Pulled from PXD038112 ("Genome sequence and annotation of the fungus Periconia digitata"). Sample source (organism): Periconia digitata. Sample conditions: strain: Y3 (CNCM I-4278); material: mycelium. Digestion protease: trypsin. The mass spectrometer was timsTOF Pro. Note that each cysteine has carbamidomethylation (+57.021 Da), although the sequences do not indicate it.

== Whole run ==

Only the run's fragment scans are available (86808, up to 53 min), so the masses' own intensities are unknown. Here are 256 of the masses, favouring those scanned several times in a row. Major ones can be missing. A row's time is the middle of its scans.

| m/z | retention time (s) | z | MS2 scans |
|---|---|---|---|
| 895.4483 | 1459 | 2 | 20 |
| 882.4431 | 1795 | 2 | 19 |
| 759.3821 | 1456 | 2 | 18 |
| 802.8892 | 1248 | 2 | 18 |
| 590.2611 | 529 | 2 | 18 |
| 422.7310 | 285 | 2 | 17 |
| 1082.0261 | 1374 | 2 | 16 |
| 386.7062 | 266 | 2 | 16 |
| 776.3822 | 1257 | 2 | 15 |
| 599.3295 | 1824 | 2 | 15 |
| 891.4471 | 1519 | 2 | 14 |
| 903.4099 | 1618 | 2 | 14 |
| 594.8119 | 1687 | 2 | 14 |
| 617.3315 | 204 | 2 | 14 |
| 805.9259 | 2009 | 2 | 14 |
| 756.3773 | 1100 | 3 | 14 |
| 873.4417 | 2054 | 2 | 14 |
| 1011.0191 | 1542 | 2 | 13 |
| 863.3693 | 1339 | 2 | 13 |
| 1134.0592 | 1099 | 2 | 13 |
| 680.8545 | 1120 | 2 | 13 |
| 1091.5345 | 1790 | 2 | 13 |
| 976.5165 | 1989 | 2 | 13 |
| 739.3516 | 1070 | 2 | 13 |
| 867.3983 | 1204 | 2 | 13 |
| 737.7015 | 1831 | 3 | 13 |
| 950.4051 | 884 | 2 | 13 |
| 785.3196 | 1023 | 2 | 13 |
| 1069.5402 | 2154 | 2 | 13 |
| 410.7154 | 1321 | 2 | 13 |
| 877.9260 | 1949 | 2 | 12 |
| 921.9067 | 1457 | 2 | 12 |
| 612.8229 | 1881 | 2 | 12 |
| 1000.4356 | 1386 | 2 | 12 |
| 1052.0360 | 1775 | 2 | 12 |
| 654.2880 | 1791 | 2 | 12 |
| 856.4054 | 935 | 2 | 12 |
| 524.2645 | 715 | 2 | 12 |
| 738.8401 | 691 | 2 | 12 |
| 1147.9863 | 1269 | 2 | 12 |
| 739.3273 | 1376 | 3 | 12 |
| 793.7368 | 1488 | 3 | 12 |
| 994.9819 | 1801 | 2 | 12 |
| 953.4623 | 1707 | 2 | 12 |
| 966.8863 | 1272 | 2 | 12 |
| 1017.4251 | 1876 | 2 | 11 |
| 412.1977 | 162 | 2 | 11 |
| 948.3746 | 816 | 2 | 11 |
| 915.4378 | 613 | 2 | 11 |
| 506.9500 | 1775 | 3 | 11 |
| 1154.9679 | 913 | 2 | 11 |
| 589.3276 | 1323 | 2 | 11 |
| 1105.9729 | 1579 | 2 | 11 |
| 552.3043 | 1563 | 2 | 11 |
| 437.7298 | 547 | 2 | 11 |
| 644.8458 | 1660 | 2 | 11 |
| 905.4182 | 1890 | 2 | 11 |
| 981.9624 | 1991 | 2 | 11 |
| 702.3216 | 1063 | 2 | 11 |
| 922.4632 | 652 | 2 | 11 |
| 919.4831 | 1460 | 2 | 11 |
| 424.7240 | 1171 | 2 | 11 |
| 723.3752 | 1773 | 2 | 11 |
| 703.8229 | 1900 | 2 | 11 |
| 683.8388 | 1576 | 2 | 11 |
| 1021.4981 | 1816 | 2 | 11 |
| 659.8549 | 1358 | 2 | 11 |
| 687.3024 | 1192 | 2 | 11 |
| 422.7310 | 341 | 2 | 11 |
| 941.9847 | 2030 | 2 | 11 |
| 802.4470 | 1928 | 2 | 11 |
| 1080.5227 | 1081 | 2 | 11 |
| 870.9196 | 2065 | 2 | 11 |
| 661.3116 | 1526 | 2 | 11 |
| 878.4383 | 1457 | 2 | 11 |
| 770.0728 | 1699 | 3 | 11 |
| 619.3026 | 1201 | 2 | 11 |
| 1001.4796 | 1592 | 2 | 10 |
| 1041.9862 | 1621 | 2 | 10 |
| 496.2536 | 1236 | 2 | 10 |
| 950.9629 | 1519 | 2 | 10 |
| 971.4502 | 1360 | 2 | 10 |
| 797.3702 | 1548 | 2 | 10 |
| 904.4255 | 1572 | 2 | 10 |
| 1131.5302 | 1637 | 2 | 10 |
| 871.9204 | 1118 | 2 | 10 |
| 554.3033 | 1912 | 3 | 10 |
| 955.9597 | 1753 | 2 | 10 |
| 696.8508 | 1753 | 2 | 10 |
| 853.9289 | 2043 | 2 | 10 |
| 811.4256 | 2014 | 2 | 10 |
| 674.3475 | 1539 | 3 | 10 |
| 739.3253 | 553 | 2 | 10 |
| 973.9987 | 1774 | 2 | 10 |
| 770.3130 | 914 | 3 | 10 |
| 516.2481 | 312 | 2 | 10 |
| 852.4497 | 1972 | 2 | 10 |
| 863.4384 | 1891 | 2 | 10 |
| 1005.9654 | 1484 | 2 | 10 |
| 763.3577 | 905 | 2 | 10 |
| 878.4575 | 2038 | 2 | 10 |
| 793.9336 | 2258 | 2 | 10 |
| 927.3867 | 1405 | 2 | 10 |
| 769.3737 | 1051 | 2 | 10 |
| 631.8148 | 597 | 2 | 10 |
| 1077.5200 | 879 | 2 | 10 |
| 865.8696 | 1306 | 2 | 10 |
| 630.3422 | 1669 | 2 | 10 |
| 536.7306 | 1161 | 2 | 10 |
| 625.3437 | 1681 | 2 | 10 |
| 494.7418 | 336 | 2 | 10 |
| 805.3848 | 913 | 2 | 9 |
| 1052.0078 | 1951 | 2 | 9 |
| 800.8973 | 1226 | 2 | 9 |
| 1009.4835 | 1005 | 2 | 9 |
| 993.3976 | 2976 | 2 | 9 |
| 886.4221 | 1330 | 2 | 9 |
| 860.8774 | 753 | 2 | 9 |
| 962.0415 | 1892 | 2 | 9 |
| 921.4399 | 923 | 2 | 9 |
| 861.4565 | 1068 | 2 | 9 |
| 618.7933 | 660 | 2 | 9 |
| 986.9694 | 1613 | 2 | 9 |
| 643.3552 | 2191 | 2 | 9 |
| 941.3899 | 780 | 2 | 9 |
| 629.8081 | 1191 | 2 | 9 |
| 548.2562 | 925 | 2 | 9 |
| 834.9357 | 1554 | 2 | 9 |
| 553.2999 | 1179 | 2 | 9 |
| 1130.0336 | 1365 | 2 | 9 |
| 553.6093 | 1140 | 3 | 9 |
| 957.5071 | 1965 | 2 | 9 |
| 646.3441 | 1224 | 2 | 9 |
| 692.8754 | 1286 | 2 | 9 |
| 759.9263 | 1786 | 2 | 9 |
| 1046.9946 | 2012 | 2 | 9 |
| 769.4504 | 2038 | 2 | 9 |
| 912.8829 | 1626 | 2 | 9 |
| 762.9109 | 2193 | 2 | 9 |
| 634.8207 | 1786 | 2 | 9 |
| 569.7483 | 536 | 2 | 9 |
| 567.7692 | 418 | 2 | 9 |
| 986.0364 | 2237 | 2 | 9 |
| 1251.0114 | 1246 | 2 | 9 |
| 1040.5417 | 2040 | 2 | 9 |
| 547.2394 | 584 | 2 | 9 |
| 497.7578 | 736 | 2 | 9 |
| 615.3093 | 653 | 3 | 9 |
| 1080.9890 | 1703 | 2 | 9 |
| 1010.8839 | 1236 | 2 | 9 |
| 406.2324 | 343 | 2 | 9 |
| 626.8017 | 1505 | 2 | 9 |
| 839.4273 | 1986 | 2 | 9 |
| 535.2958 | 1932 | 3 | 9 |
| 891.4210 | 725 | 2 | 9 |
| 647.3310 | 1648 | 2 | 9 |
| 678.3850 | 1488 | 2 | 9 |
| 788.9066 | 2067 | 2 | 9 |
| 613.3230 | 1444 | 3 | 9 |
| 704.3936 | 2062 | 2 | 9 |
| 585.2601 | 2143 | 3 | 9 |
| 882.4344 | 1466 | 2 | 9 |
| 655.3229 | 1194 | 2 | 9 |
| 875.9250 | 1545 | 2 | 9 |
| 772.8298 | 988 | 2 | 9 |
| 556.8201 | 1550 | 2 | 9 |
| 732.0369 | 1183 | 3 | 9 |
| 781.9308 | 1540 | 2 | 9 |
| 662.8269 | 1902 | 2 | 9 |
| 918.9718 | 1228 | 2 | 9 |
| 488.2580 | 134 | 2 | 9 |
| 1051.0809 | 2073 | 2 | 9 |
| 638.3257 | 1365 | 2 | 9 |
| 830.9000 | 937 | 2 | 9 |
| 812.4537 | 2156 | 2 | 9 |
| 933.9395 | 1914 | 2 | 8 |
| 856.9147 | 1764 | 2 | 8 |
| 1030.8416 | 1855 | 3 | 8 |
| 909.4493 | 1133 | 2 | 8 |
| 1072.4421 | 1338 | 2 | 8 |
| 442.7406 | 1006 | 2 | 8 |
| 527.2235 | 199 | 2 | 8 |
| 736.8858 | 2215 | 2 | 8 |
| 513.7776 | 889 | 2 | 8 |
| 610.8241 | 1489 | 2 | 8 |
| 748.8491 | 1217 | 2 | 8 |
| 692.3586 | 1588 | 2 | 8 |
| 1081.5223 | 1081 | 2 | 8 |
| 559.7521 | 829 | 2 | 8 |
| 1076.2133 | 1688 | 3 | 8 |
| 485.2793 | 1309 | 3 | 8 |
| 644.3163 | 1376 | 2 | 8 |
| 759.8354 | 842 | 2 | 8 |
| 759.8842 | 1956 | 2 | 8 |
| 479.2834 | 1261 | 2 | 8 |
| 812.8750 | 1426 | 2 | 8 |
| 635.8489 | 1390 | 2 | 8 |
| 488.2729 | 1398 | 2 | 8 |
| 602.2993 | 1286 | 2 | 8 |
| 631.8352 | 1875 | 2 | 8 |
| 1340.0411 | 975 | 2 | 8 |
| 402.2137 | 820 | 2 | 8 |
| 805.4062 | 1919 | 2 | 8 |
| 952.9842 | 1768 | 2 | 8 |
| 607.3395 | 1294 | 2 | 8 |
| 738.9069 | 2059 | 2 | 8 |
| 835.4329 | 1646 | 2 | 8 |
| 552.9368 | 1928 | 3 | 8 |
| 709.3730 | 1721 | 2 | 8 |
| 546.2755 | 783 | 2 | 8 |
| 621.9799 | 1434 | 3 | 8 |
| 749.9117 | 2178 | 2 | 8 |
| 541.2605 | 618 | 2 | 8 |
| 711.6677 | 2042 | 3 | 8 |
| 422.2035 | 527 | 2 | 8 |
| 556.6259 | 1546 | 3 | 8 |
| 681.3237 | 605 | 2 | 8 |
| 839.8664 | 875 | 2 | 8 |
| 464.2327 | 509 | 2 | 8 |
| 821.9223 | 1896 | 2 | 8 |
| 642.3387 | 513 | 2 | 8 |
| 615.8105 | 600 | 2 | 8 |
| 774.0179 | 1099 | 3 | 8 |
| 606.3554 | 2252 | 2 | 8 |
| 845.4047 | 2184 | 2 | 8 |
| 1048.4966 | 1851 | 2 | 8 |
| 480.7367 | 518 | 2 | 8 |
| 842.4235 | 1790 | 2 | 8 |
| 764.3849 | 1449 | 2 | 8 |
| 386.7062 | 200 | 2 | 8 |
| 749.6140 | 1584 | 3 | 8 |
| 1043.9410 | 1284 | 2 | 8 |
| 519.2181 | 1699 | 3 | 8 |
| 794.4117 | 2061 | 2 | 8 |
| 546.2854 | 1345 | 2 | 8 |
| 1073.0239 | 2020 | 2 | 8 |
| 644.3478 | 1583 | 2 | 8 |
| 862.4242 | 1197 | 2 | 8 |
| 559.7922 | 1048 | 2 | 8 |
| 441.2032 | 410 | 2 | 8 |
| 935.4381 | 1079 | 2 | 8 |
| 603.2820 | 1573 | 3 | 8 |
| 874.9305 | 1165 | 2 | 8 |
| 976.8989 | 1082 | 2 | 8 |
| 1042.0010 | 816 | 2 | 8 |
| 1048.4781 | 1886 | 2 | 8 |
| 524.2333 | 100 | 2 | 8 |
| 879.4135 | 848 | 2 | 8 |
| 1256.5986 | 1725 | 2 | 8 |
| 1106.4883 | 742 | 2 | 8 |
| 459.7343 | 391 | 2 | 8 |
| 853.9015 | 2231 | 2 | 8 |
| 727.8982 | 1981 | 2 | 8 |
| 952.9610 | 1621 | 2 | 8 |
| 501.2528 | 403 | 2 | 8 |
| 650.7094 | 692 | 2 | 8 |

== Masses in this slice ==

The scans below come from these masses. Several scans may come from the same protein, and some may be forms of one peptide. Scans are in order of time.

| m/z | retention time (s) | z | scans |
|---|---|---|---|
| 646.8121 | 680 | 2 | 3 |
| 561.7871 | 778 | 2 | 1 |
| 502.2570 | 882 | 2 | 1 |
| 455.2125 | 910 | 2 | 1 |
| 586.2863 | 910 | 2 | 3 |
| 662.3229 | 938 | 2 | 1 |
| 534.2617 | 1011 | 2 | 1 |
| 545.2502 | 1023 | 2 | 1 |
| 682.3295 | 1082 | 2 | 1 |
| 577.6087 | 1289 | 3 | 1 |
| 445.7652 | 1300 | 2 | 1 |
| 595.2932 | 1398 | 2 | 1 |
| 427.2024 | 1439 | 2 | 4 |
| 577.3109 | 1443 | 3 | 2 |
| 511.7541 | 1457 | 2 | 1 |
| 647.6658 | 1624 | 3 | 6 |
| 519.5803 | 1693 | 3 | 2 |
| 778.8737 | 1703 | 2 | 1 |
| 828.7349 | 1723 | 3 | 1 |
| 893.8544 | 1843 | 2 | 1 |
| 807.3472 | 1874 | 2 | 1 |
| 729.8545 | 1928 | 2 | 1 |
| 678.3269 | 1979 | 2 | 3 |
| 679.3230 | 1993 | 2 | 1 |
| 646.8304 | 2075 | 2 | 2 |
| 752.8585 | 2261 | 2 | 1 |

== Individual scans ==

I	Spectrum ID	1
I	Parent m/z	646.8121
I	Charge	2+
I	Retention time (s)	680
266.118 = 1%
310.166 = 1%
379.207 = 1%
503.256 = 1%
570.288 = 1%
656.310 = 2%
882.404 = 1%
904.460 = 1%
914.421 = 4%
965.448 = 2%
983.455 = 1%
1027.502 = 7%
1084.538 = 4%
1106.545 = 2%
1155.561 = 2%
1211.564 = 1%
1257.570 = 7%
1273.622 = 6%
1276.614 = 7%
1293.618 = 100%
Assignments: y7 at 914.42, y8 at 1027.50, y9 at 1155.56, b3 at 379.21, b5 at 656.31, b7 at 882.40, b8 at 983.46, b8-H2O at 965.45
Interpretation: HQINYPETYK 0.90
Protein: PhoD-like phosphatase domain-containing protein (PDIGIT_LOCUS5597, A0A9W4XTS9)

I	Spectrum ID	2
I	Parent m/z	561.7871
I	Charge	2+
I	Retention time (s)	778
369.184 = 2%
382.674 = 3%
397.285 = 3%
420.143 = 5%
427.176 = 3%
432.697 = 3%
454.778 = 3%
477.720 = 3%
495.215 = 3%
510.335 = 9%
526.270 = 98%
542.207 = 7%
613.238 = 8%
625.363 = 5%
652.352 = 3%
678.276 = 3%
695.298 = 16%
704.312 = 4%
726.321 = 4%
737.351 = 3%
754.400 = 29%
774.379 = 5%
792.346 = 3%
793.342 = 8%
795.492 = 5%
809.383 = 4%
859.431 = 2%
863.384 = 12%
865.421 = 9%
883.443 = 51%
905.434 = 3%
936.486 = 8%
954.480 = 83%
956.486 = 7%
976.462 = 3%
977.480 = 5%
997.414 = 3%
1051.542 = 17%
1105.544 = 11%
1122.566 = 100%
Assignments: y4 at 510.34, y5 at 625.36, y6 at 754.40, y7 at 883.44, y8 at 954.48, y9 at 1051.54, y9++ at 526.27, b6 at 613.24, b7 at 726.32, b8 at 863.38, b9 at 976.46, y7-H2O at 865.42, y8-H2O at 936.49, p at 1122.57, PAEE internal at 427.18, EDLH internal at 495.22, PAEED internal at 542.21
Interpretation: APAEEDLHLK 0.99
Protein: Grh/CP2 DB domain-containing protein (PDIGIT_LOCUS12134, A0A9W4UPZ0)

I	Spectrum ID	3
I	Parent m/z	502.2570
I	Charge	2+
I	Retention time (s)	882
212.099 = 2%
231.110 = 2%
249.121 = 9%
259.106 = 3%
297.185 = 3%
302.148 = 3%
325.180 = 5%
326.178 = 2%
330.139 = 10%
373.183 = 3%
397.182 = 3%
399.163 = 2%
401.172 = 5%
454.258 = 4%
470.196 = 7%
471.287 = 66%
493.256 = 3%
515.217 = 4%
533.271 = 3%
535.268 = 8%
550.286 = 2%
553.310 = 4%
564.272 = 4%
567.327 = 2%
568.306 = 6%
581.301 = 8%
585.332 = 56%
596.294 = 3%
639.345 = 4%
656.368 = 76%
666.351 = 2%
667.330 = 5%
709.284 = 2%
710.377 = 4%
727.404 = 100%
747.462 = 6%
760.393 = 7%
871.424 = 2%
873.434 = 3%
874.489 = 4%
Assignments: y4 at 471.29, y5 at 585.33, y6 at 656.37, y7 at 727.40, y4-NH3 at 454.26, y5-NH3 at 568.31, y6-NH3 at 639.35, y7-NH3 at 710.38, b2-H2O at 259.11, b3-H2O at 330.14, b5-H2O at 515.22, a2 at 249.12, p-H2O++ at 493.26, ANPN internal at 397.18
Interpretation: EFAANPNIK 0.99
Protein: PhoD-like phosphatase domain-containing protein (PDIGIT_LOCUS5597, A0A9W4XTS9)

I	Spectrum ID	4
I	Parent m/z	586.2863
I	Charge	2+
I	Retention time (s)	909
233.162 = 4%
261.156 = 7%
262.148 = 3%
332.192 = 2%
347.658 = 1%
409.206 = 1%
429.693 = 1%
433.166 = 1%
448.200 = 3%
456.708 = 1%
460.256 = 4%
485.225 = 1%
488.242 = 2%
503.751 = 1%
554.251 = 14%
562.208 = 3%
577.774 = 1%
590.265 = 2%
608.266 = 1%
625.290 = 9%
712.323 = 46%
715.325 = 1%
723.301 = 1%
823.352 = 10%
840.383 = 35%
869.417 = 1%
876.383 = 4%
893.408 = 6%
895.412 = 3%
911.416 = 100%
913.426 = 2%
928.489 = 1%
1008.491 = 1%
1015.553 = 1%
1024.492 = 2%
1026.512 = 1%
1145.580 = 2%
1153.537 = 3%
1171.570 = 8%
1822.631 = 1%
Assignments: y3 at 261.16, y4 at 332.19, y5 at 460.26, b6 at 712.32, b7 at 840.38, b8 at 911.42, b6-H2O++ at 347.66, b7-NH3 at 823.35, b8-H2O at 893.41, p-NH3++ at 577.77, p at 1171.57
Interpretation: REAM[Oxidation]HAQAGGK 0.35
Protein: Uncharacterized protein (PDIGIT_LOCUS15522, A0A9W4UX46), if the peptide is right

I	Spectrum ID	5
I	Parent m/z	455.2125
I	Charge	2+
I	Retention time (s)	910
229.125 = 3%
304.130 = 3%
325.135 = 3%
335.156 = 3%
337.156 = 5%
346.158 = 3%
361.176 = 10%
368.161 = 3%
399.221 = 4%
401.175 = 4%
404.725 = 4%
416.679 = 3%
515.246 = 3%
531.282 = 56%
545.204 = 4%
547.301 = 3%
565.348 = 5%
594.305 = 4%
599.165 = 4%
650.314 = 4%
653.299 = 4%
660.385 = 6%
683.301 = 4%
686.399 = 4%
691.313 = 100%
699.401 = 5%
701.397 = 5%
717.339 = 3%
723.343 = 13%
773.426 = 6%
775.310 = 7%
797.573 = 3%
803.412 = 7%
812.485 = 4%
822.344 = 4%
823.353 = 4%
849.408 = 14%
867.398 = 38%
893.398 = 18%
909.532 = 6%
Assignments: -
Interpretation: no confident match

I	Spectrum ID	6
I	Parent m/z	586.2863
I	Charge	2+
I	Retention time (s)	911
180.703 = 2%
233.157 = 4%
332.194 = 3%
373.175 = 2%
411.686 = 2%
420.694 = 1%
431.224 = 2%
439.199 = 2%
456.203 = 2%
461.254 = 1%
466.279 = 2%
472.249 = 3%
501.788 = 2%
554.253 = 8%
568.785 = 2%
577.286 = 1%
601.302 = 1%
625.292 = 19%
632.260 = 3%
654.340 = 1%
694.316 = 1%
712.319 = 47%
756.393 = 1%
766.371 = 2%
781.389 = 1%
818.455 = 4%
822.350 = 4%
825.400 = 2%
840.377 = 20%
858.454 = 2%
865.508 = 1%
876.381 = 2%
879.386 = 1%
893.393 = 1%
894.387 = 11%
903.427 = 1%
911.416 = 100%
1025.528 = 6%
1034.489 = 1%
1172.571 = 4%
Assignments: -
Interpretation: unidentified

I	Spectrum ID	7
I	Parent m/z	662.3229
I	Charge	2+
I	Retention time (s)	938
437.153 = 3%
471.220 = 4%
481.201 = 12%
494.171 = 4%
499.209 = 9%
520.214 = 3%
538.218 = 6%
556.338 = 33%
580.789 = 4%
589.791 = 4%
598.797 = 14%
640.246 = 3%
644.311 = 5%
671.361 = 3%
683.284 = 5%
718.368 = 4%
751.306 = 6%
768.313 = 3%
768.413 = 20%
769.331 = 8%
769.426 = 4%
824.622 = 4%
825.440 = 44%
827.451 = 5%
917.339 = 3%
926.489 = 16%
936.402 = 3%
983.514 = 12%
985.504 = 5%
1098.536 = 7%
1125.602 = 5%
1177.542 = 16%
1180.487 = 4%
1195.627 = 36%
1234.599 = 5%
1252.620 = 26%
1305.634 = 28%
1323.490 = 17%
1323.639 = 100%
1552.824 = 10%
Assignments: y5 at 556.34, y6 at 671.36, y7 at 768.41, y8 at 825.44, y9 at 926.49, y10 at 983.51, y11 at 1098.54, y13 at 1252.62, b6 at 499.21, b9 at 768.31, b11 at 936.40, b13 at 1177.54, y12-NH3++ at 589.79, y13-H2O at 1234.60, b6-H2O at 481.20, b7-H2O at 538.22, a6 at 471.22, p at 1323.64
Interpretation: AGPDGTGPDPAQLK 0.99
Protein: PhoD-like phosphatase domain-containing protein (PDIGIT_LOCUS5597, A0A9W4XTS9)

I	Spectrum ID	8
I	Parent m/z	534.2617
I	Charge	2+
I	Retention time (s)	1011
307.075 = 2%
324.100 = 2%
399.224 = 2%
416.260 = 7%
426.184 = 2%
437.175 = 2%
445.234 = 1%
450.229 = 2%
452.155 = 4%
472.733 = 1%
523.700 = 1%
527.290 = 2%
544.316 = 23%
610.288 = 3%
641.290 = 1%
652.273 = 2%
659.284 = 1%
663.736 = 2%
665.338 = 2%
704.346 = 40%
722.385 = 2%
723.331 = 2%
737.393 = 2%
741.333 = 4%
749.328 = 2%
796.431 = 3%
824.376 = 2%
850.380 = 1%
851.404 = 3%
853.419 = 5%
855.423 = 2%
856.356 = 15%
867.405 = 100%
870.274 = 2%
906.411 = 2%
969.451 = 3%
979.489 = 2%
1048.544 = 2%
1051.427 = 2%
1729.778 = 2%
Assignments: y4 at 416.26, y5 at 544.32, y6 at 704.35, y7 at 867.41, b5 at 652.27, y5-NH3 at 527.29, y7-NH3 at 850.38, YC internal at 324.10, YCQ internal at 452.16
Interpretation: SIYCQLGAR 0.99
Protein: PhoD-like phosphatase domain-containing protein (PDIGIT_LOCUS5597, A0A9W4XTS9)

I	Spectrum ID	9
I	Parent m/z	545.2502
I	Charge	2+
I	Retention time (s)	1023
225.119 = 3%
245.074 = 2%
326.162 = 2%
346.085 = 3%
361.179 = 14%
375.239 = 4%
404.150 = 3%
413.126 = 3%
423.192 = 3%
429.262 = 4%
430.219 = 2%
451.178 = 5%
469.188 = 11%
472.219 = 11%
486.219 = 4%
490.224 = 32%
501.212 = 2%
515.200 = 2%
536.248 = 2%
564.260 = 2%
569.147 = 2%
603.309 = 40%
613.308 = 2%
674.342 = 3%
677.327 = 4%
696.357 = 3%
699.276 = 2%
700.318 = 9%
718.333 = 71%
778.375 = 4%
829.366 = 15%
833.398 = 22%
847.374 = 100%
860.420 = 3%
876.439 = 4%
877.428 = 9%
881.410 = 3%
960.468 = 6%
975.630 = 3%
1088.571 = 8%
Assignments: y3 at 361.18, y4 at 490.22, y5 at 603.31, y6 at 718.33, y7 at 847.37, y8 at 960.47, y4-H2O at 472.22, y6-H2O at 700.32, y7-H2O at 829.37, b2-H2O at 225.12, b4-H2O at 469.19, p-H2O++ at 536.25, ED internal at 245.07
Interpretation: ELEDLEGER 0.99
Protein: Mediator of RNA polymerase II transcription subunit 21 (PDIGIT_LOCUS391, A0A9W4U2X1)

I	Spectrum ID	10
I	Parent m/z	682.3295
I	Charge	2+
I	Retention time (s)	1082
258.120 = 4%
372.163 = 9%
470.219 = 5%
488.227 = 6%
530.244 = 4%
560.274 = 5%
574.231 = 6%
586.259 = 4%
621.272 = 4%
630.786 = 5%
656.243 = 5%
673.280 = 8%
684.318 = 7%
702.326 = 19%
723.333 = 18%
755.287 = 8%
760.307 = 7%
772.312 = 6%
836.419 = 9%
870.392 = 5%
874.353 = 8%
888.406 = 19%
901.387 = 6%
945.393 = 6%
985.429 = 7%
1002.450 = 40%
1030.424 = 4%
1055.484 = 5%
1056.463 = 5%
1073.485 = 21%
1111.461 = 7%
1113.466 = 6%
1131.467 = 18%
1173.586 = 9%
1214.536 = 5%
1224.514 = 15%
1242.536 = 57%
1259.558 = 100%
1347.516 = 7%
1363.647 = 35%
Assignments: y5 at 560.27, y6 at 723.33, y7 at 836.42, b9-NH3 at 901.39
Interpretation: LGGGDQIYNDGVR 0.80
Protein: PhoD-like phosphatase domain-containing protein (PDIGIT_LOCUS5597, A0A9W4XTS9), if the peptide is right

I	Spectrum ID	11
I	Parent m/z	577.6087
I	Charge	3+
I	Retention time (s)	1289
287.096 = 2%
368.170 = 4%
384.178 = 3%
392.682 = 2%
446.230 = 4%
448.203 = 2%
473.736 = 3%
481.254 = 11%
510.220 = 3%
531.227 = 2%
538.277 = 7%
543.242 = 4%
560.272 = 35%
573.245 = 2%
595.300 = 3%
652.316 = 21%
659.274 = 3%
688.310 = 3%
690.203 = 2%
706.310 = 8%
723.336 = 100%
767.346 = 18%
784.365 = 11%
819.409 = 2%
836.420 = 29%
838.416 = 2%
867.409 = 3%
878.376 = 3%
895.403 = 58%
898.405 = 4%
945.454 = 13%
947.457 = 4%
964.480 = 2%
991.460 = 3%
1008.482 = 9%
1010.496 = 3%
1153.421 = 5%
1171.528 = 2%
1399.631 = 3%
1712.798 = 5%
Assignments: y4 at 446.23, y5 at 560.27, y6 at 723.34, y7 at 836.42, y8 at 964.48, b3 at 368.17, b4 at 481.25, b5 at 538.28, b6 at 595.30, b7 at 652.32, b8 at 767.35, b8++ at 384.18, b9 at 895.40, b9++ at 448.20, b10 at 1008.48, b11 at 1171.53, y5-NH3 at 543.24, y6-NH3 at 706.31, y7-NH3 at 819.41, y8-NH3 at 947.46, y8-H2O++ at 473.74, b9-NH3 at 878.38, b10-NH3 at 991.46, a9 at 867.41, NDG internal at 287.10
Interpretation: HVMLGGGDQIYNDGVR 0.99
Protein: PhoD-like phosphatase domain-containing protein (PDIGIT_LOCUS5597, A0A9W4XTS9)

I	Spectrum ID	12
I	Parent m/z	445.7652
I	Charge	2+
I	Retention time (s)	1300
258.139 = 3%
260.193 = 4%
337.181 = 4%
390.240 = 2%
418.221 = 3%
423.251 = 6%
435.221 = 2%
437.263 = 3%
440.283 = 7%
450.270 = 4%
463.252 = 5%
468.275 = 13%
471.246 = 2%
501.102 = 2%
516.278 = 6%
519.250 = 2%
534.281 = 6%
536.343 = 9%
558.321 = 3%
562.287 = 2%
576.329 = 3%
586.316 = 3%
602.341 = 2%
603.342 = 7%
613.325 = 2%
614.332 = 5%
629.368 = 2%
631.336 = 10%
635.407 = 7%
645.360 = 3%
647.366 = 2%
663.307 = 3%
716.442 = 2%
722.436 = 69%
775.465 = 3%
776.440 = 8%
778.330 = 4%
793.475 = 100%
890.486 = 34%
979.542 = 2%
Assignments: y2 at 260.19, y3 at 423.25, y4 at 536.34, y5 at 635.41, y6 at 722.44, y7 at 793.48, b5 at 468.28, b6 at 631.34, y7-H2O at 775.47, y7-NH3 at 776.44, b4-H2O at 337.18, b5-H2O at 450.27, b6-H2O at 613.33, a5 at 440.28, a6 at 603.34, SVLY internal at 463.25
Interpretation: PASVLYLK 0.99
Protein: Grh/CP2 DB domain-containing protein (PDIGIT_LOCUS12134, A0A9W4UPZ0)

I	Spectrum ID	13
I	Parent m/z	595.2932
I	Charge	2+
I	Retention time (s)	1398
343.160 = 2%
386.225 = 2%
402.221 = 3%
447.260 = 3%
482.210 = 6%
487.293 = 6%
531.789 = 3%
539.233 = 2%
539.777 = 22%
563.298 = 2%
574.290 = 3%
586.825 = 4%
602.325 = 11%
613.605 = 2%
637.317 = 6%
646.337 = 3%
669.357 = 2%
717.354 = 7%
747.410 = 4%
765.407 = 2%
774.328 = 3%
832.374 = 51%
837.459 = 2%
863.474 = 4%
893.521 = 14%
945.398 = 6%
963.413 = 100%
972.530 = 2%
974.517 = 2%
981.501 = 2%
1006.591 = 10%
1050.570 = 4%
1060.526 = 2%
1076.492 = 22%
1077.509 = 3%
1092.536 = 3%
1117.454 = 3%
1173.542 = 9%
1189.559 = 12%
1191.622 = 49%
Assignments: y4 at 487.29, y5 at 602.33, y6 at 717.35, y7 at 832.37, y8 at 963.41, y8++ at 482.21, y9 at 1076.49, b7 at 774.33, y8-H2O at 945.40
Interpretation: ILMDDDAIQR 0.99
Protein: Grh/CP2 DB domain-containing protein (PDIGIT_LOCUS12134, A0A9W4UPZ0)

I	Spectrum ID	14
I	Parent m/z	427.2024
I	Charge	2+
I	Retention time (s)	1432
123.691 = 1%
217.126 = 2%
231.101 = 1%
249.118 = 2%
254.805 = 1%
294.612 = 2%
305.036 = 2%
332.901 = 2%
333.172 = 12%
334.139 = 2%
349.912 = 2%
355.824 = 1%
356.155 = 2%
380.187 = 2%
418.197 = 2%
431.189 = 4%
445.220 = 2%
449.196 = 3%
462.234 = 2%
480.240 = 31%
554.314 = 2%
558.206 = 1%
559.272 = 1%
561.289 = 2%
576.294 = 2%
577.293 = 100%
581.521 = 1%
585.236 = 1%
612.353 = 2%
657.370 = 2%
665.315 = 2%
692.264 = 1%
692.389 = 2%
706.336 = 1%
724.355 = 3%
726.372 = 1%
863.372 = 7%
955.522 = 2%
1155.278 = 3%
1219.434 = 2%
Assignments: y3 at 333.17, y4 at 480.24, y5 at 577.29, y6 at 724.36, y4-H2O at 462.23, b3-H2O at 356.16, p-H2O++ at 418.20, FGE internal at 334.14, PFGE internal at 431.19
Interpretation: EFPFGEK 0.70
Protein: PhoD-like phosphatase domain-containing protein (PDIGIT_LOCUS5597, A0A9W4XTS9), if the peptide is right

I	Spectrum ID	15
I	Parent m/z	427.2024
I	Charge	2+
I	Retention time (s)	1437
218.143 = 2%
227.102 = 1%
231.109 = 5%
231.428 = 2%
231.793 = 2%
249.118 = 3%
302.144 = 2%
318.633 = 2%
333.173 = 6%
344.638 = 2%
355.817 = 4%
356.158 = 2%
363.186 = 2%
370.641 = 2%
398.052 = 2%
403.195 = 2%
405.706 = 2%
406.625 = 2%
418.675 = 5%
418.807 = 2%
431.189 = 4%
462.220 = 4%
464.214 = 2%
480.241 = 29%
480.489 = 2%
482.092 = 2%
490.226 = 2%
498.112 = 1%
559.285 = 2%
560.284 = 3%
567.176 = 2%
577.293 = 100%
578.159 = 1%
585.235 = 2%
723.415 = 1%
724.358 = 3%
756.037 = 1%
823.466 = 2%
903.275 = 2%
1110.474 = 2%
Assignments: y3 at 333.17, y4 at 480.24, y5 at 577.29, y6 at 724.36, y5-H2O at 559.29, b3-H2O at 356.16, PFGE internal at 431.19
Interpretation: EFPFGEK 0.75
Protein: PhoD-like phosphatase domain-containing protein (PDIGIT_LOCUS5597, A0A9W4XTS9), if the peptide is right

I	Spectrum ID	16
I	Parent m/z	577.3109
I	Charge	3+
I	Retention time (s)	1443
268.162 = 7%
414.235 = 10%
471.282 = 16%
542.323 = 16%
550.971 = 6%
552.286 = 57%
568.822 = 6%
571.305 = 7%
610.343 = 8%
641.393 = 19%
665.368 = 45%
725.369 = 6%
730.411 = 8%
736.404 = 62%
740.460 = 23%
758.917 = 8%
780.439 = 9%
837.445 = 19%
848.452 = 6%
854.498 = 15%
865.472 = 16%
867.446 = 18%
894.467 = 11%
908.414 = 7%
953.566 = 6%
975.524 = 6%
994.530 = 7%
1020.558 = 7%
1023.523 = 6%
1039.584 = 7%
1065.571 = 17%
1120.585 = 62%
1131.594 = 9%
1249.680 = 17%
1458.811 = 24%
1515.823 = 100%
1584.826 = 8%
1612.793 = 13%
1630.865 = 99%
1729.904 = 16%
Assignments: y5 at 552.29, y6 at 665.37, y7 at 736.40, y8 at 837.45, y9 at 1023.52, y10 at 1120.59, y13 at 1458.81, y14 at 1515.82, y15 at 1630.87, b6 at 610.34, b9 at 994.53, b10 at 1065.57, p-H2O+++ at 571.31, p++ at 865.47, GPL internal at 268.16
Interpretation: VDGPLKPWTAIGNPHK 0.99
Protein: PhoD-like phosphatase domain-containing protein (PDIGIT_LOCUS5597, A0A9W4XTS9)
Probably co-isolated: VTVNVVAPGGIK [z=2] - b4 at 414.24, y6 at 542.32, y7 at 641.39, y8 at 740.46, y9 at 854.50, y10 at 953.57

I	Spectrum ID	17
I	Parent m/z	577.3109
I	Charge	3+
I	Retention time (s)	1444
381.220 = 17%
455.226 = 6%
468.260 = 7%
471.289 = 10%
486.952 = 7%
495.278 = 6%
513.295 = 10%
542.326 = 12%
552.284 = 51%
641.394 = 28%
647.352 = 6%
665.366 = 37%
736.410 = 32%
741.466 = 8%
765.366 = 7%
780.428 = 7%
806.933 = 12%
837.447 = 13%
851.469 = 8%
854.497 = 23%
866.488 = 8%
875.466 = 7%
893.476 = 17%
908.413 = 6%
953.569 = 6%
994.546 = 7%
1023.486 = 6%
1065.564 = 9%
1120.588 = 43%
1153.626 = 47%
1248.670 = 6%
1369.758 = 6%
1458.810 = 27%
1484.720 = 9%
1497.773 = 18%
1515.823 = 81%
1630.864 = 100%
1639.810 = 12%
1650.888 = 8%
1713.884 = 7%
The same precursor as scan 16 and at about the same time. Recurring here: scan 16's y5, y6, y7, y8, y10, y13, y14 and y15.
Assignments: y3 at 381.22, y5 at 552.28, y6 at 665.37, y7 at 736.41, y8 at 837.45, y10 at 1120.59, y11 at 1248.67, y13 at 1458.81, y14 at 1515.82, y15 at 1630.86, b8 at 893.48, b9 at 994.55, b10 at 1065.56, y15-H2O++ at 806.93, b8-H2O at 875.47
Interpretation: VDGPLKPWTAIGNPHK 0.99
Protein: PhoD-like phosphatase domain-containing protein (PDIGIT_LOCUS5597, A0A9W4XTS9)
Probably co-isolated: VTVNVVAPGGIK [z=2] - y5 at 471.29, b5 at 513.30, y6 at 542.33, y7 at 641.39, y9 at 854.50, y10 at 953.57

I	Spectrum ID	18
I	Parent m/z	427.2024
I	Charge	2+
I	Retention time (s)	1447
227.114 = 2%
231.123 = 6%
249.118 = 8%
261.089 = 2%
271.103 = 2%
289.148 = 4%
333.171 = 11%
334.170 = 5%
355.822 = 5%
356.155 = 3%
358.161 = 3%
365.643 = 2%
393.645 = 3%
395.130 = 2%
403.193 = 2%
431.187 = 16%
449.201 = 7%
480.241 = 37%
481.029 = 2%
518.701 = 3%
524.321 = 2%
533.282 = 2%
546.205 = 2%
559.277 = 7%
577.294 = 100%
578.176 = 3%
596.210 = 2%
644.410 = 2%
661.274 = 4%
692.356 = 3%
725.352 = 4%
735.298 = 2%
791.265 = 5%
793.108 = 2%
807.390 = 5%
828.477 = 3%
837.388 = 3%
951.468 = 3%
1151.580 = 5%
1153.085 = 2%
Assignments: -
Interpretation: unassigned

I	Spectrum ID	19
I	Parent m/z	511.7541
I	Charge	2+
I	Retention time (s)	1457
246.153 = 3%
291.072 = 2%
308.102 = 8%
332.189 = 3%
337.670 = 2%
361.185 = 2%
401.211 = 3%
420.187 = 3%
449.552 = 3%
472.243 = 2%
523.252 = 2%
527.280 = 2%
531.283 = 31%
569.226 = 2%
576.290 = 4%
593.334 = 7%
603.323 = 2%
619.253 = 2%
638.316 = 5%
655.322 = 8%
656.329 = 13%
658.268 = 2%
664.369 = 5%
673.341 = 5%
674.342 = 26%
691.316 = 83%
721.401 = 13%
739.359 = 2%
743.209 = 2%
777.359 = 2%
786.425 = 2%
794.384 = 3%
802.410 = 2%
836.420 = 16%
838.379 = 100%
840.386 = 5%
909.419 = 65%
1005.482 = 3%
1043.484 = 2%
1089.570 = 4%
Assignments: y2 at 246.15, y3 at 361.19, y5 at 531.28, y6 at 691.32, y7 at 838.38, y8 at 909.42, b3 at 332.19, b7 at 777.36, FC internal at 308.10
Interpretation: IAFCGIDAR 0.99
Protein: PhoD-like phosphatase domain-containing protein (PDIGIT_LOCUS5597, A0A9W4XTS9)

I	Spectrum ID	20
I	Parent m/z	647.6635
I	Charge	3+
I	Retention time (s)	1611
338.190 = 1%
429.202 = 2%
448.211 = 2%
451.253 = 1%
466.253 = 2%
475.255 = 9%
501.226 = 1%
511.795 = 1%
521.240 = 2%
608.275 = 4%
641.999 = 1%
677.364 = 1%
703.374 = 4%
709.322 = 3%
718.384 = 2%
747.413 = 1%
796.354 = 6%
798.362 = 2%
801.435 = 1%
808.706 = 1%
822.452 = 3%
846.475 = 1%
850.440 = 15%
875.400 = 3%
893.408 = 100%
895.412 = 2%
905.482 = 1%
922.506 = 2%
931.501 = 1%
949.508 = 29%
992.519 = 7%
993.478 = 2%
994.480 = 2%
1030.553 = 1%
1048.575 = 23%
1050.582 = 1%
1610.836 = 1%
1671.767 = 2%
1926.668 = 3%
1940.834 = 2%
Assignments: y4 at 521.24, y5 at 608.28, y6 at 709.32, y7 at 796.35, y8 at 893.41, b6 at 703.37, b7 at 850.44, b8 at 949.51, b8++ at 475.26, b9 at 1048.58, y8-H2O at 875.40, b8-H2O at 931.50, b8-H2O++ at 466.25, b9-H2O at 1030.55, PSTSQ internal at 501.23, PQFFVV internal at 718.38
Interpretation: TTKPQFFVVPSTSQSMR 0.99
Protein: PhoD-like phosphatase domain-containing protein (PDIGIT_LOCUS5597, A0A9W4XTS9)

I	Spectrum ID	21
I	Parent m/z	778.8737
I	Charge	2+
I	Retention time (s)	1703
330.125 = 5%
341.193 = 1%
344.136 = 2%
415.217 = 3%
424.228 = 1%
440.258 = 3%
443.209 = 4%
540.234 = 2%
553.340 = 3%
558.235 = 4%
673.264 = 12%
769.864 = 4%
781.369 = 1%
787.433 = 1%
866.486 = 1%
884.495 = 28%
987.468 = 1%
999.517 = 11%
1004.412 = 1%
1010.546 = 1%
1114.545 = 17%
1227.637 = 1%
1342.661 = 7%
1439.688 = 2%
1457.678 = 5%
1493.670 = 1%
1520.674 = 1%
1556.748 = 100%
Assignments: y3 at 341.19, y4 at 440.26, y5 at 553.34, y7 at 787.43, y8 at 884.50, y9 at 999.52, y10 at 1114.55, y11 at 1227.64, y12 at 1342.66, y13 at 1457.68, b3 at 330.13, b4 at 443.21, b5 at 558.24, b6 at 673.26, b9 at 1004.41, y8-H2O at 866.49, a4 at 415.22, p-H2O++ at 769.86, p at 1556.75
Interpretation: VDDLDDPSFIVGHK 0.99
Protein: PhoD-like phosphatase domain-containing protein (PDIGIT_LOCUS5597, A0A9W4XTS9)

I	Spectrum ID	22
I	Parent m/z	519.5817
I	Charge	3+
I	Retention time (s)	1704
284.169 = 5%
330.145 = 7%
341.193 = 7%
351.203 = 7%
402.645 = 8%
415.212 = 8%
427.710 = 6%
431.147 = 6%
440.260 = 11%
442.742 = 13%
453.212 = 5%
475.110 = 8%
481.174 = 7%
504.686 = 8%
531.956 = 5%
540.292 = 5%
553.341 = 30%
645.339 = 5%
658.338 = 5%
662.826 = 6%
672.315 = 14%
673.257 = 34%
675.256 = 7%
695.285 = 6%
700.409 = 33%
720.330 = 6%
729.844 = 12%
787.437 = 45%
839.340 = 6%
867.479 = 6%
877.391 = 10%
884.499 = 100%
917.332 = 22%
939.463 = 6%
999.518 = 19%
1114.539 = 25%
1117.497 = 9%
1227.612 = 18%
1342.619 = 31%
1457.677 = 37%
Same neutral mass as scan 21, in a different charge state and at about the same time. Recurring here: that scan's y4, y5, y7, y8, y9, y10, y11 and y13.
Assignments: y2 at 284.17, y3 at 341.19, y4 at 440.26, y5 at 553.34, y6 at 700.41, y7 at 787.44, y8 at 884.50, y8++ at 442.74, y9 at 999.52, y10 at 1114.54, y11 at 1227.61, y13 at 1457.68, b6 at 673.26, b10 at 1117.50, y8-NH3 at 867.48, y12-H2O++ at 662.83, y13-H2O++ at 720.33, b8-H2O at 839.34
Interpretation: VDDLDDPSFIVGHK 0.99
Protein: PhoD-like phosphatase domain-containing protein (PDIGIT_LOCUS5597, A0A9W4XTS9)

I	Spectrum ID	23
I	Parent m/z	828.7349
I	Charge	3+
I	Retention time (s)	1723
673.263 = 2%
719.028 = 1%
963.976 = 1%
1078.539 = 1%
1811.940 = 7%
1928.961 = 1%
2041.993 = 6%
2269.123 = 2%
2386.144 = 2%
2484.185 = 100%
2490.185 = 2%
Compared with scan 21, the neutral mass is about 927.45 Da heavier. The peaks in common include that scan's b6. Shifted by that mass: scan 21's y8 to 1811.94 (y16 here), y10 to 2041.99 (y18 here).
Assignments: y16 at 1811.94, y17++ at 963.98, y18 at 2041.99, y19+++ at 719.03, b6 at 673.26
Interpretation: VDDLDDPSFIVGHKPGPYVEER 0.60
Protein: PhoD-like phosphatase domain-containing protein (PDIGIT_LOCUS5597, A0A9W4XTS9), if the peptide is right

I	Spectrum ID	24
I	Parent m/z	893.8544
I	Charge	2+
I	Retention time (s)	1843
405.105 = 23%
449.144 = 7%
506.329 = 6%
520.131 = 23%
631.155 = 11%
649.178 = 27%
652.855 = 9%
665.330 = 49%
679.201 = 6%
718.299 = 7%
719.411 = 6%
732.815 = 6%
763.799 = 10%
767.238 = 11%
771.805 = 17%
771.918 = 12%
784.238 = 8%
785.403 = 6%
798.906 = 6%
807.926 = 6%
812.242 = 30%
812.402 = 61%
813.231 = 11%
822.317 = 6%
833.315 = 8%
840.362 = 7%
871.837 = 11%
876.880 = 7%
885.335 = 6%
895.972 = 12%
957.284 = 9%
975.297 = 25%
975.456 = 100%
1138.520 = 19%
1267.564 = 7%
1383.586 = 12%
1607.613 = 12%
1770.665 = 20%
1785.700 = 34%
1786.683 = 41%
Assignments: y5 at 665.33, y6 at 812.40, y7 at 975.46, y8 at 1138.52, y9 at 1267.56, y11++ at 771.81, b3 at 405.11, b4 at 520.13, b5 at 649.18, b6 at 812.24, b7 at 975.30, b5-H2O at 631.16, b7-H2O at 957.28, a6 at 784.24, p-NH3++ at 885.34, p at 1786.68
Interpretation: DECDEYYFNNYVR 0.99
Protein: PhoD-like phosphatase domain-containing protein (PDIGIT_LOCUS5597, A0A9W4XTS9)

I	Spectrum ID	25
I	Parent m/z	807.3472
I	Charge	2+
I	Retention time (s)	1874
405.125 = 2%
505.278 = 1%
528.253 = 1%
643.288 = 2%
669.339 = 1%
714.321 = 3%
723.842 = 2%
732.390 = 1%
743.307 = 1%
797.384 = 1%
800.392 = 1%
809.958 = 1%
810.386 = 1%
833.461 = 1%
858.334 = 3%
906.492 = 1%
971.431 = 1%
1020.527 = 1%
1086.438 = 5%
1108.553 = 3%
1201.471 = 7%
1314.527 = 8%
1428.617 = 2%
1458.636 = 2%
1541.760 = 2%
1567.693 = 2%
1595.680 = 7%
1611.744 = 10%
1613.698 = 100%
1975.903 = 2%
Assignments: y6 at 743.31, y7 at 858.33, y8 at 971.43, y9 at 1086.44, y10 at 1201.47, y12++ at 714.32, b6 at 643.29, b13 at 1458.64, p at 1613.70
Interpretation: ADLLDDLDDHYTAH 0.90
Protein: PhoD-like phosphatase domain-containing protein (PDIGIT_LOCUS5597, A0A9W4XTS9)

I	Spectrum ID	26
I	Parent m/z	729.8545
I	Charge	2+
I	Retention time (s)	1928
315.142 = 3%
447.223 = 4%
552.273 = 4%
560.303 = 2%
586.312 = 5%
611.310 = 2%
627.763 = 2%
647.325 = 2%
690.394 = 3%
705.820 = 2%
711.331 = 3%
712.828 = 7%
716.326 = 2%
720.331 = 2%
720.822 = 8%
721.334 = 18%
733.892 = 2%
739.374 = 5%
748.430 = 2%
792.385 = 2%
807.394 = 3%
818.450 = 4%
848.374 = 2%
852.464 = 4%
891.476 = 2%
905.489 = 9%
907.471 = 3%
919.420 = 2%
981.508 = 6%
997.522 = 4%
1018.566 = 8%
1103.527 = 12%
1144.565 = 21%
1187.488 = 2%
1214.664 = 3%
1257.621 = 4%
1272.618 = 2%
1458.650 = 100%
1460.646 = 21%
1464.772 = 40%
Assignments: y5 at 611.31, y6 at 739.37, y7 at 852.46, y8 at 981.51, y9 at 1144.57, y10 at 1272.62, b2 at 315.14, b5 at 720.33, b6 at 848.37, p-NH3++ at 721.33
Interpretation: WQYEIQGMIYK 0.99
Protein: PhoD-like phosphatase domain-containing protein (PDIGIT_LOCUS5597, A0A9W4XTS9)

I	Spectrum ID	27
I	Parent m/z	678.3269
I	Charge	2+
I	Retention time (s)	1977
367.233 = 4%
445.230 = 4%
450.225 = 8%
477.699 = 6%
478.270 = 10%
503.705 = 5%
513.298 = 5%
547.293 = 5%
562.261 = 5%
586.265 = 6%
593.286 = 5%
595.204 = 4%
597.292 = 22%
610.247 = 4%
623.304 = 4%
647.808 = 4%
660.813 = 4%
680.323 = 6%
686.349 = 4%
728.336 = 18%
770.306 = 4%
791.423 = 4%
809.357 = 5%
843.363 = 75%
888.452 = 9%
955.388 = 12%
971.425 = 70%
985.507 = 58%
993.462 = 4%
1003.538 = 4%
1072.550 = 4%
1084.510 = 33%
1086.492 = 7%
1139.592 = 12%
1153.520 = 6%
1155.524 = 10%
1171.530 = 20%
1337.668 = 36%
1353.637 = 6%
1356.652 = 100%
Assignments: y4 at 450.23, y5 at 597.29, y6 at 728.34, y7 at 843.36, y8 at 971.43, y9 at 1084.51, y10 at 1171.53, y10++ at 586.27, b5 at 513.30, b9 at 993.46, y8-NH3++ at 477.70, y10-H2O at 1153.52, b4-H2O at 367.23
Interpretation: LASLQDMFSSTR 0.99
Protein: Grh/CP2 DB domain-containing protein (PDIGIT_LOCUS12134, A0A9W4UPZ0)

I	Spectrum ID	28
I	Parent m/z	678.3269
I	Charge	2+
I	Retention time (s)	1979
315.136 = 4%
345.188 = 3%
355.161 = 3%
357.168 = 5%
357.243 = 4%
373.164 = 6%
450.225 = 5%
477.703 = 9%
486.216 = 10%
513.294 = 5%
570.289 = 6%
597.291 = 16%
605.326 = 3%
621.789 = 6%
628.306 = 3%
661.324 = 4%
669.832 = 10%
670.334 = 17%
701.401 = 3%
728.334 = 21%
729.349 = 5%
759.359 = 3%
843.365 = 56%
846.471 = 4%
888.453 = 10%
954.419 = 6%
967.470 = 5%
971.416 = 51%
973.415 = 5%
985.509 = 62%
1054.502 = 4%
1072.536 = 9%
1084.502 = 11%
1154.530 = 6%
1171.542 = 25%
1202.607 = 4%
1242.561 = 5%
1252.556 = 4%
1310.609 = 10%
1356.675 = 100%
The same precursor as scan 27 and at about the same time. Recurring here: that scan's b5, y4, y5, y6, y7, y8, y9 and y10.
Assignments: y4 at 450.23, y5 at 597.29, y6 at 728.33, y7 at 843.37, y8 at 971.42, y8++ at 486.22, y9 at 1084.50, y10 at 1171.54, y11 at 1242.56, y11++ at 621.79, b5 at 513.29, b7 at 759.36, y3-H2O at 345.19, y8-NH3++ at 477.70, y10-NH3 at 1154.53, p-NH3++ at 669.83
Interpretation: LASLQDMFSSTR 0.99
Protein: Grh/CP2 DB domain-containing protein (PDIGIT_LOCUS12134, A0A9W4UPZ0)

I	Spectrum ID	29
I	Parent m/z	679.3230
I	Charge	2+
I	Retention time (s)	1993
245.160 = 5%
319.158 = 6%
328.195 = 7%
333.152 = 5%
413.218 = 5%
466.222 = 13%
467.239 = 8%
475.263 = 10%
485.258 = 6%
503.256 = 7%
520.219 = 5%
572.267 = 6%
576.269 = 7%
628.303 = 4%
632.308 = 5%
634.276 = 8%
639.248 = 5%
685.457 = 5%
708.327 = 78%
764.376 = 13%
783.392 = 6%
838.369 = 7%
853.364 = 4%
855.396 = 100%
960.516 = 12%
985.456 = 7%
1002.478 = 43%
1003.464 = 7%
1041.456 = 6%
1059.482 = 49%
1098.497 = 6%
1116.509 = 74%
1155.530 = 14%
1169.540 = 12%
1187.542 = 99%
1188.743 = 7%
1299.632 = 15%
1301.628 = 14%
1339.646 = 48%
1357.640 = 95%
Assignments: y3 at 319.16, y4 at 466.22, y6 at 708.33, y7 at 855.40, y8 at 1002.48, y9 at 1059.48, y10 at 1116.51, y11 at 1187.54, b6 at 503.26, b8 at 764.38, y5-H2O at 576.27, y7-NH3 at 838.37, y8-NH3 at 985.46, y9-H2O at 1041.46, y10-H2O at 1098.50, y11-H2O at 1169.54, b6-H2O at 485.26, b7-H2O at 632.31, a6 at 475.26, p at 1357.64, AGGF internal at 333.15
Interpretation: GLAGGFFNQFDGK 0.99
Protein: PhoD-like phosphatase domain-containing protein (PDIGIT_LOCUS5597, A0A9W4XTS9)

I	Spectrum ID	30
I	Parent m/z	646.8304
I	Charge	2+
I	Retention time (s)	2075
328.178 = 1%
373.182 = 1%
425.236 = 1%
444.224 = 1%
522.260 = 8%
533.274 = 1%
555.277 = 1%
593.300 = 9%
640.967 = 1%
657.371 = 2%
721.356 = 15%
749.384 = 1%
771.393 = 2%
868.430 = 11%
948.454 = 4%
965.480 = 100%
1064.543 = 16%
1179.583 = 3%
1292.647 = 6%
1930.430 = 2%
Assignments: y4 at 522.26, y5 at 593.30, y6 at 721.36, y7 at 868.43, y8 at 965.48, y9 at 1064.54, y10 at 1179.58, b3 at 328.18, b4 at 425.24, b7 at 771.39, y8-NH3 at 948.45, p at 1292.65, PFQ internal at 373.18, PFQA internal at 444.22
Interpretation: LDVPFQAFEAR 0.99
Protein: PhoD-like phosphatase domain-containing protein (PDIGIT_LOCUS5597, A0A9W4XTS9)

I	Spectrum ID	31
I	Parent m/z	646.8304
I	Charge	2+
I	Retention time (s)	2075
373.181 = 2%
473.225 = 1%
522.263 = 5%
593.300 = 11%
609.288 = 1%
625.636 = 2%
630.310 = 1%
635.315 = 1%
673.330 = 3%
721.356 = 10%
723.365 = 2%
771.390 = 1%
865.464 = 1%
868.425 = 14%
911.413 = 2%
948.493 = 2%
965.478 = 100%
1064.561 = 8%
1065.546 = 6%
The same precursor as scan 30 and at about the same time. Shared peaks include scan 30's y4, y5, y6, y7 and y8.
Assignments: y4 at 522.26, y5 at 593.30, y6 at 721.36, y7 at 868.43, y8 at 965.48
Interpretation: LDVPFQAFEAR 0.99
Protein: PhoD-like phosphatase domain-containing protein (PDIGIT_LOCUS5597, A0A9W4XTS9)

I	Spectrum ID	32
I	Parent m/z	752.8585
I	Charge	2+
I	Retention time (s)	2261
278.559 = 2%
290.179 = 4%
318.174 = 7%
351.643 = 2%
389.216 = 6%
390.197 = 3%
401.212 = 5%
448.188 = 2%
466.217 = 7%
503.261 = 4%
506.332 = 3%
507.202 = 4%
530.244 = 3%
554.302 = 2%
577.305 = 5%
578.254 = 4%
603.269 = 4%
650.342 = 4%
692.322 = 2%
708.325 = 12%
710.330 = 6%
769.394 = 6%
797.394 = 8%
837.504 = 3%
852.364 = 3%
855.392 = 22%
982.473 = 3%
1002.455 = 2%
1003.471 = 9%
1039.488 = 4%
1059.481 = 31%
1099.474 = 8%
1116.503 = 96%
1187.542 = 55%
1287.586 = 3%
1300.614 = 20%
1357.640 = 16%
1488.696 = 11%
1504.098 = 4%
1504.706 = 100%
Against scan 29, this peptide measures about 147.07 Da heavier. Shared peaks include that scan's y6, y7, y8, y9, y10 and y11.
Assignments: y6 at 708.33, y7 at 855.39, y8 at 1002.46, y9 at 1059.48, y9++ at 530.24, y10 at 1116.50, y11 at 1187.54, y12 at 1300.61, y13 at 1357.64, b3 at 318.17, b4 at 389.22, b6 at 503.26, b8 at 797.39, b10 at 1039.49, y10-NH3 at 1099.47, a3 at 290.18, a8 at 769.39, p at 1504.71
Interpretation: FGLAGGFFNQFDGK 0.99
Protein: PhoD-like phosphatase domain-containing protein (PDIGIT_LOCUS5597, A0A9W4XTS9)

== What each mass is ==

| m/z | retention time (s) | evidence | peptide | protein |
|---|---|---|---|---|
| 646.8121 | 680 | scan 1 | HQINYPETYK | PhoD-like phosphatase domain-containing protein (A0A9W4XTS9) |
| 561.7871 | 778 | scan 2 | APAEEDLHLK | Grh/CP2 DB domain-containing protein (A0A9W4UPZ0) |
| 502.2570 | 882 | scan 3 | EFAANPNIK | PhoD-like phosphatase domain-containing protein (A0A9W4XTS9) |
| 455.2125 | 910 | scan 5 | unknown | - |
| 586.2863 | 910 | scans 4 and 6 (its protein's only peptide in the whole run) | REAM[Oxidation]HAQAGGK (only a guess) | Uncharacterized protein (A0A9W4UX46), if the peptide is right (rests on one peptide) |
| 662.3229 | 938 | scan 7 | AGPDGTGPDPAQLK | PhoD-like phosphatase domain-containing protein (A0A9W4XTS9) |
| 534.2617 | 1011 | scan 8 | SIYCQLGAR | PhoD-like phosphatase domain-containing protein (A0A9W4XTS9) |
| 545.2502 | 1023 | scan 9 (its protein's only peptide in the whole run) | ELEDLEGER | Mediator of RNA polymerase II transcription subunit 21 (A0A9W4U2X1) (rests on one peptide) |
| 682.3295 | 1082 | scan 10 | LGGGDQIYNDGVR (uncertain) | PhoD-like phosphatase domain-containing protein (A0A9W4XTS9), if the peptide is right |
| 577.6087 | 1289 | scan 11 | HVMLGGGDQIYNDGVR | PhoD-like phosphatase domain-containing protein (A0A9W4XTS9) |
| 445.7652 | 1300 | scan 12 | PASVLYLK | Grh/CP2 DB domain-containing protein (A0A9W4UPZ0) |
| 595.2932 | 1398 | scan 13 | ILMDDDAIQR | Grh/CP2 DB domain-containing protein (A0A9W4UPZ0) |
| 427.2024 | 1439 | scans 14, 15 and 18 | EFPFGEK (uncertain) | PhoD-like phosphatase domain-containing protein (A0A9W4XTS9), if the peptide is right |
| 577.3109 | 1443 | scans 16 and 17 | VDGPLKPWTAIGNPHK | PhoD-like phosphatase domain-containing protein (A0A9W4XTS9) |
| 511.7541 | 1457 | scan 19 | IAFCGIDAR | PhoD-like phosphatase domain-containing protein (A0A9W4XTS9) |
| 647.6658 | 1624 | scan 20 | TTKPQFFVVPSTSQSMR | PhoD-like phosphatase domain-containing protein (A0A9W4XTS9) |
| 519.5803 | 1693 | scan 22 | VDDLDDPSFIVGHK | PhoD-like phosphatase domain-containing protein (A0A9W4XTS9) |
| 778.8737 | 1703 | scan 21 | VDDLDDPSFIVGHK | PhoD-like phosphatase domain-containing protein (A0A9W4XTS9) |
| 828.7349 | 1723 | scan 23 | VDDLDDPSFIVGHKPGPYVEER (uncertain) | PhoD-like phosphatase domain-containing protein (A0A9W4XTS9), if the peptide is right |
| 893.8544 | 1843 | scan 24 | DECDEYYFNNYVR | PhoD-like phosphatase domain-containing protein (A0A9W4XTS9) |
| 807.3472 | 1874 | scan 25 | ADLLDDLDDHYTAH | PhoD-like phosphatase domain-containing protein (A0A9W4XTS9) |
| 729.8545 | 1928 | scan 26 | WQYEIQGMIYK | PhoD-like phosphatase domain-containing protein (A0A9W4XTS9) |
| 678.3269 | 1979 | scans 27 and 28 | LASLQDMFSSTR | Grh/CP2 DB domain-containing protein (A0A9W4UPZ0) |
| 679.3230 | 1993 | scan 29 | GLAGGFFNQFDGK | PhoD-like phosphatase domain-containing protein (A0A9W4XTS9) |
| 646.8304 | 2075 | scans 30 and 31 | LDVPFQAFEAR | PhoD-like phosphatase domain-containing protein (A0A9W4XTS9) |
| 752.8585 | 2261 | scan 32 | FGLAGGFFNQFDGK | PhoD-like phosphatase domain-containing protein (A0A9W4XTS9) |

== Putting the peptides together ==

- Scans 1, 3, 7, 8, 11, 16, 17, 19, 20, 21, 22, 24, 25, 26, 29, 30, 31 and 32: 15 peptides of PhoD-like phosphatase domain-containing protein (PDIGIT_LOCUS5597, A0A9W4XTS9). These scans cover residues 108-129, 134-150, 187-218, 230-242, 319-332, 338-351, 362-379, 385-394, 403-411 and 448-475 of its 727 residues. Scans 10, 14, 15 and 23 may belong here too.
- Scans 2, 12, 13, 27 and 28: 4 peptides of Grh/CP2 DB domain-containing protein (PDIGIT_LOCUS12134, A0A9W4UPZ0). These scans cover residues 517-546 and 748-757 of its 811 residues.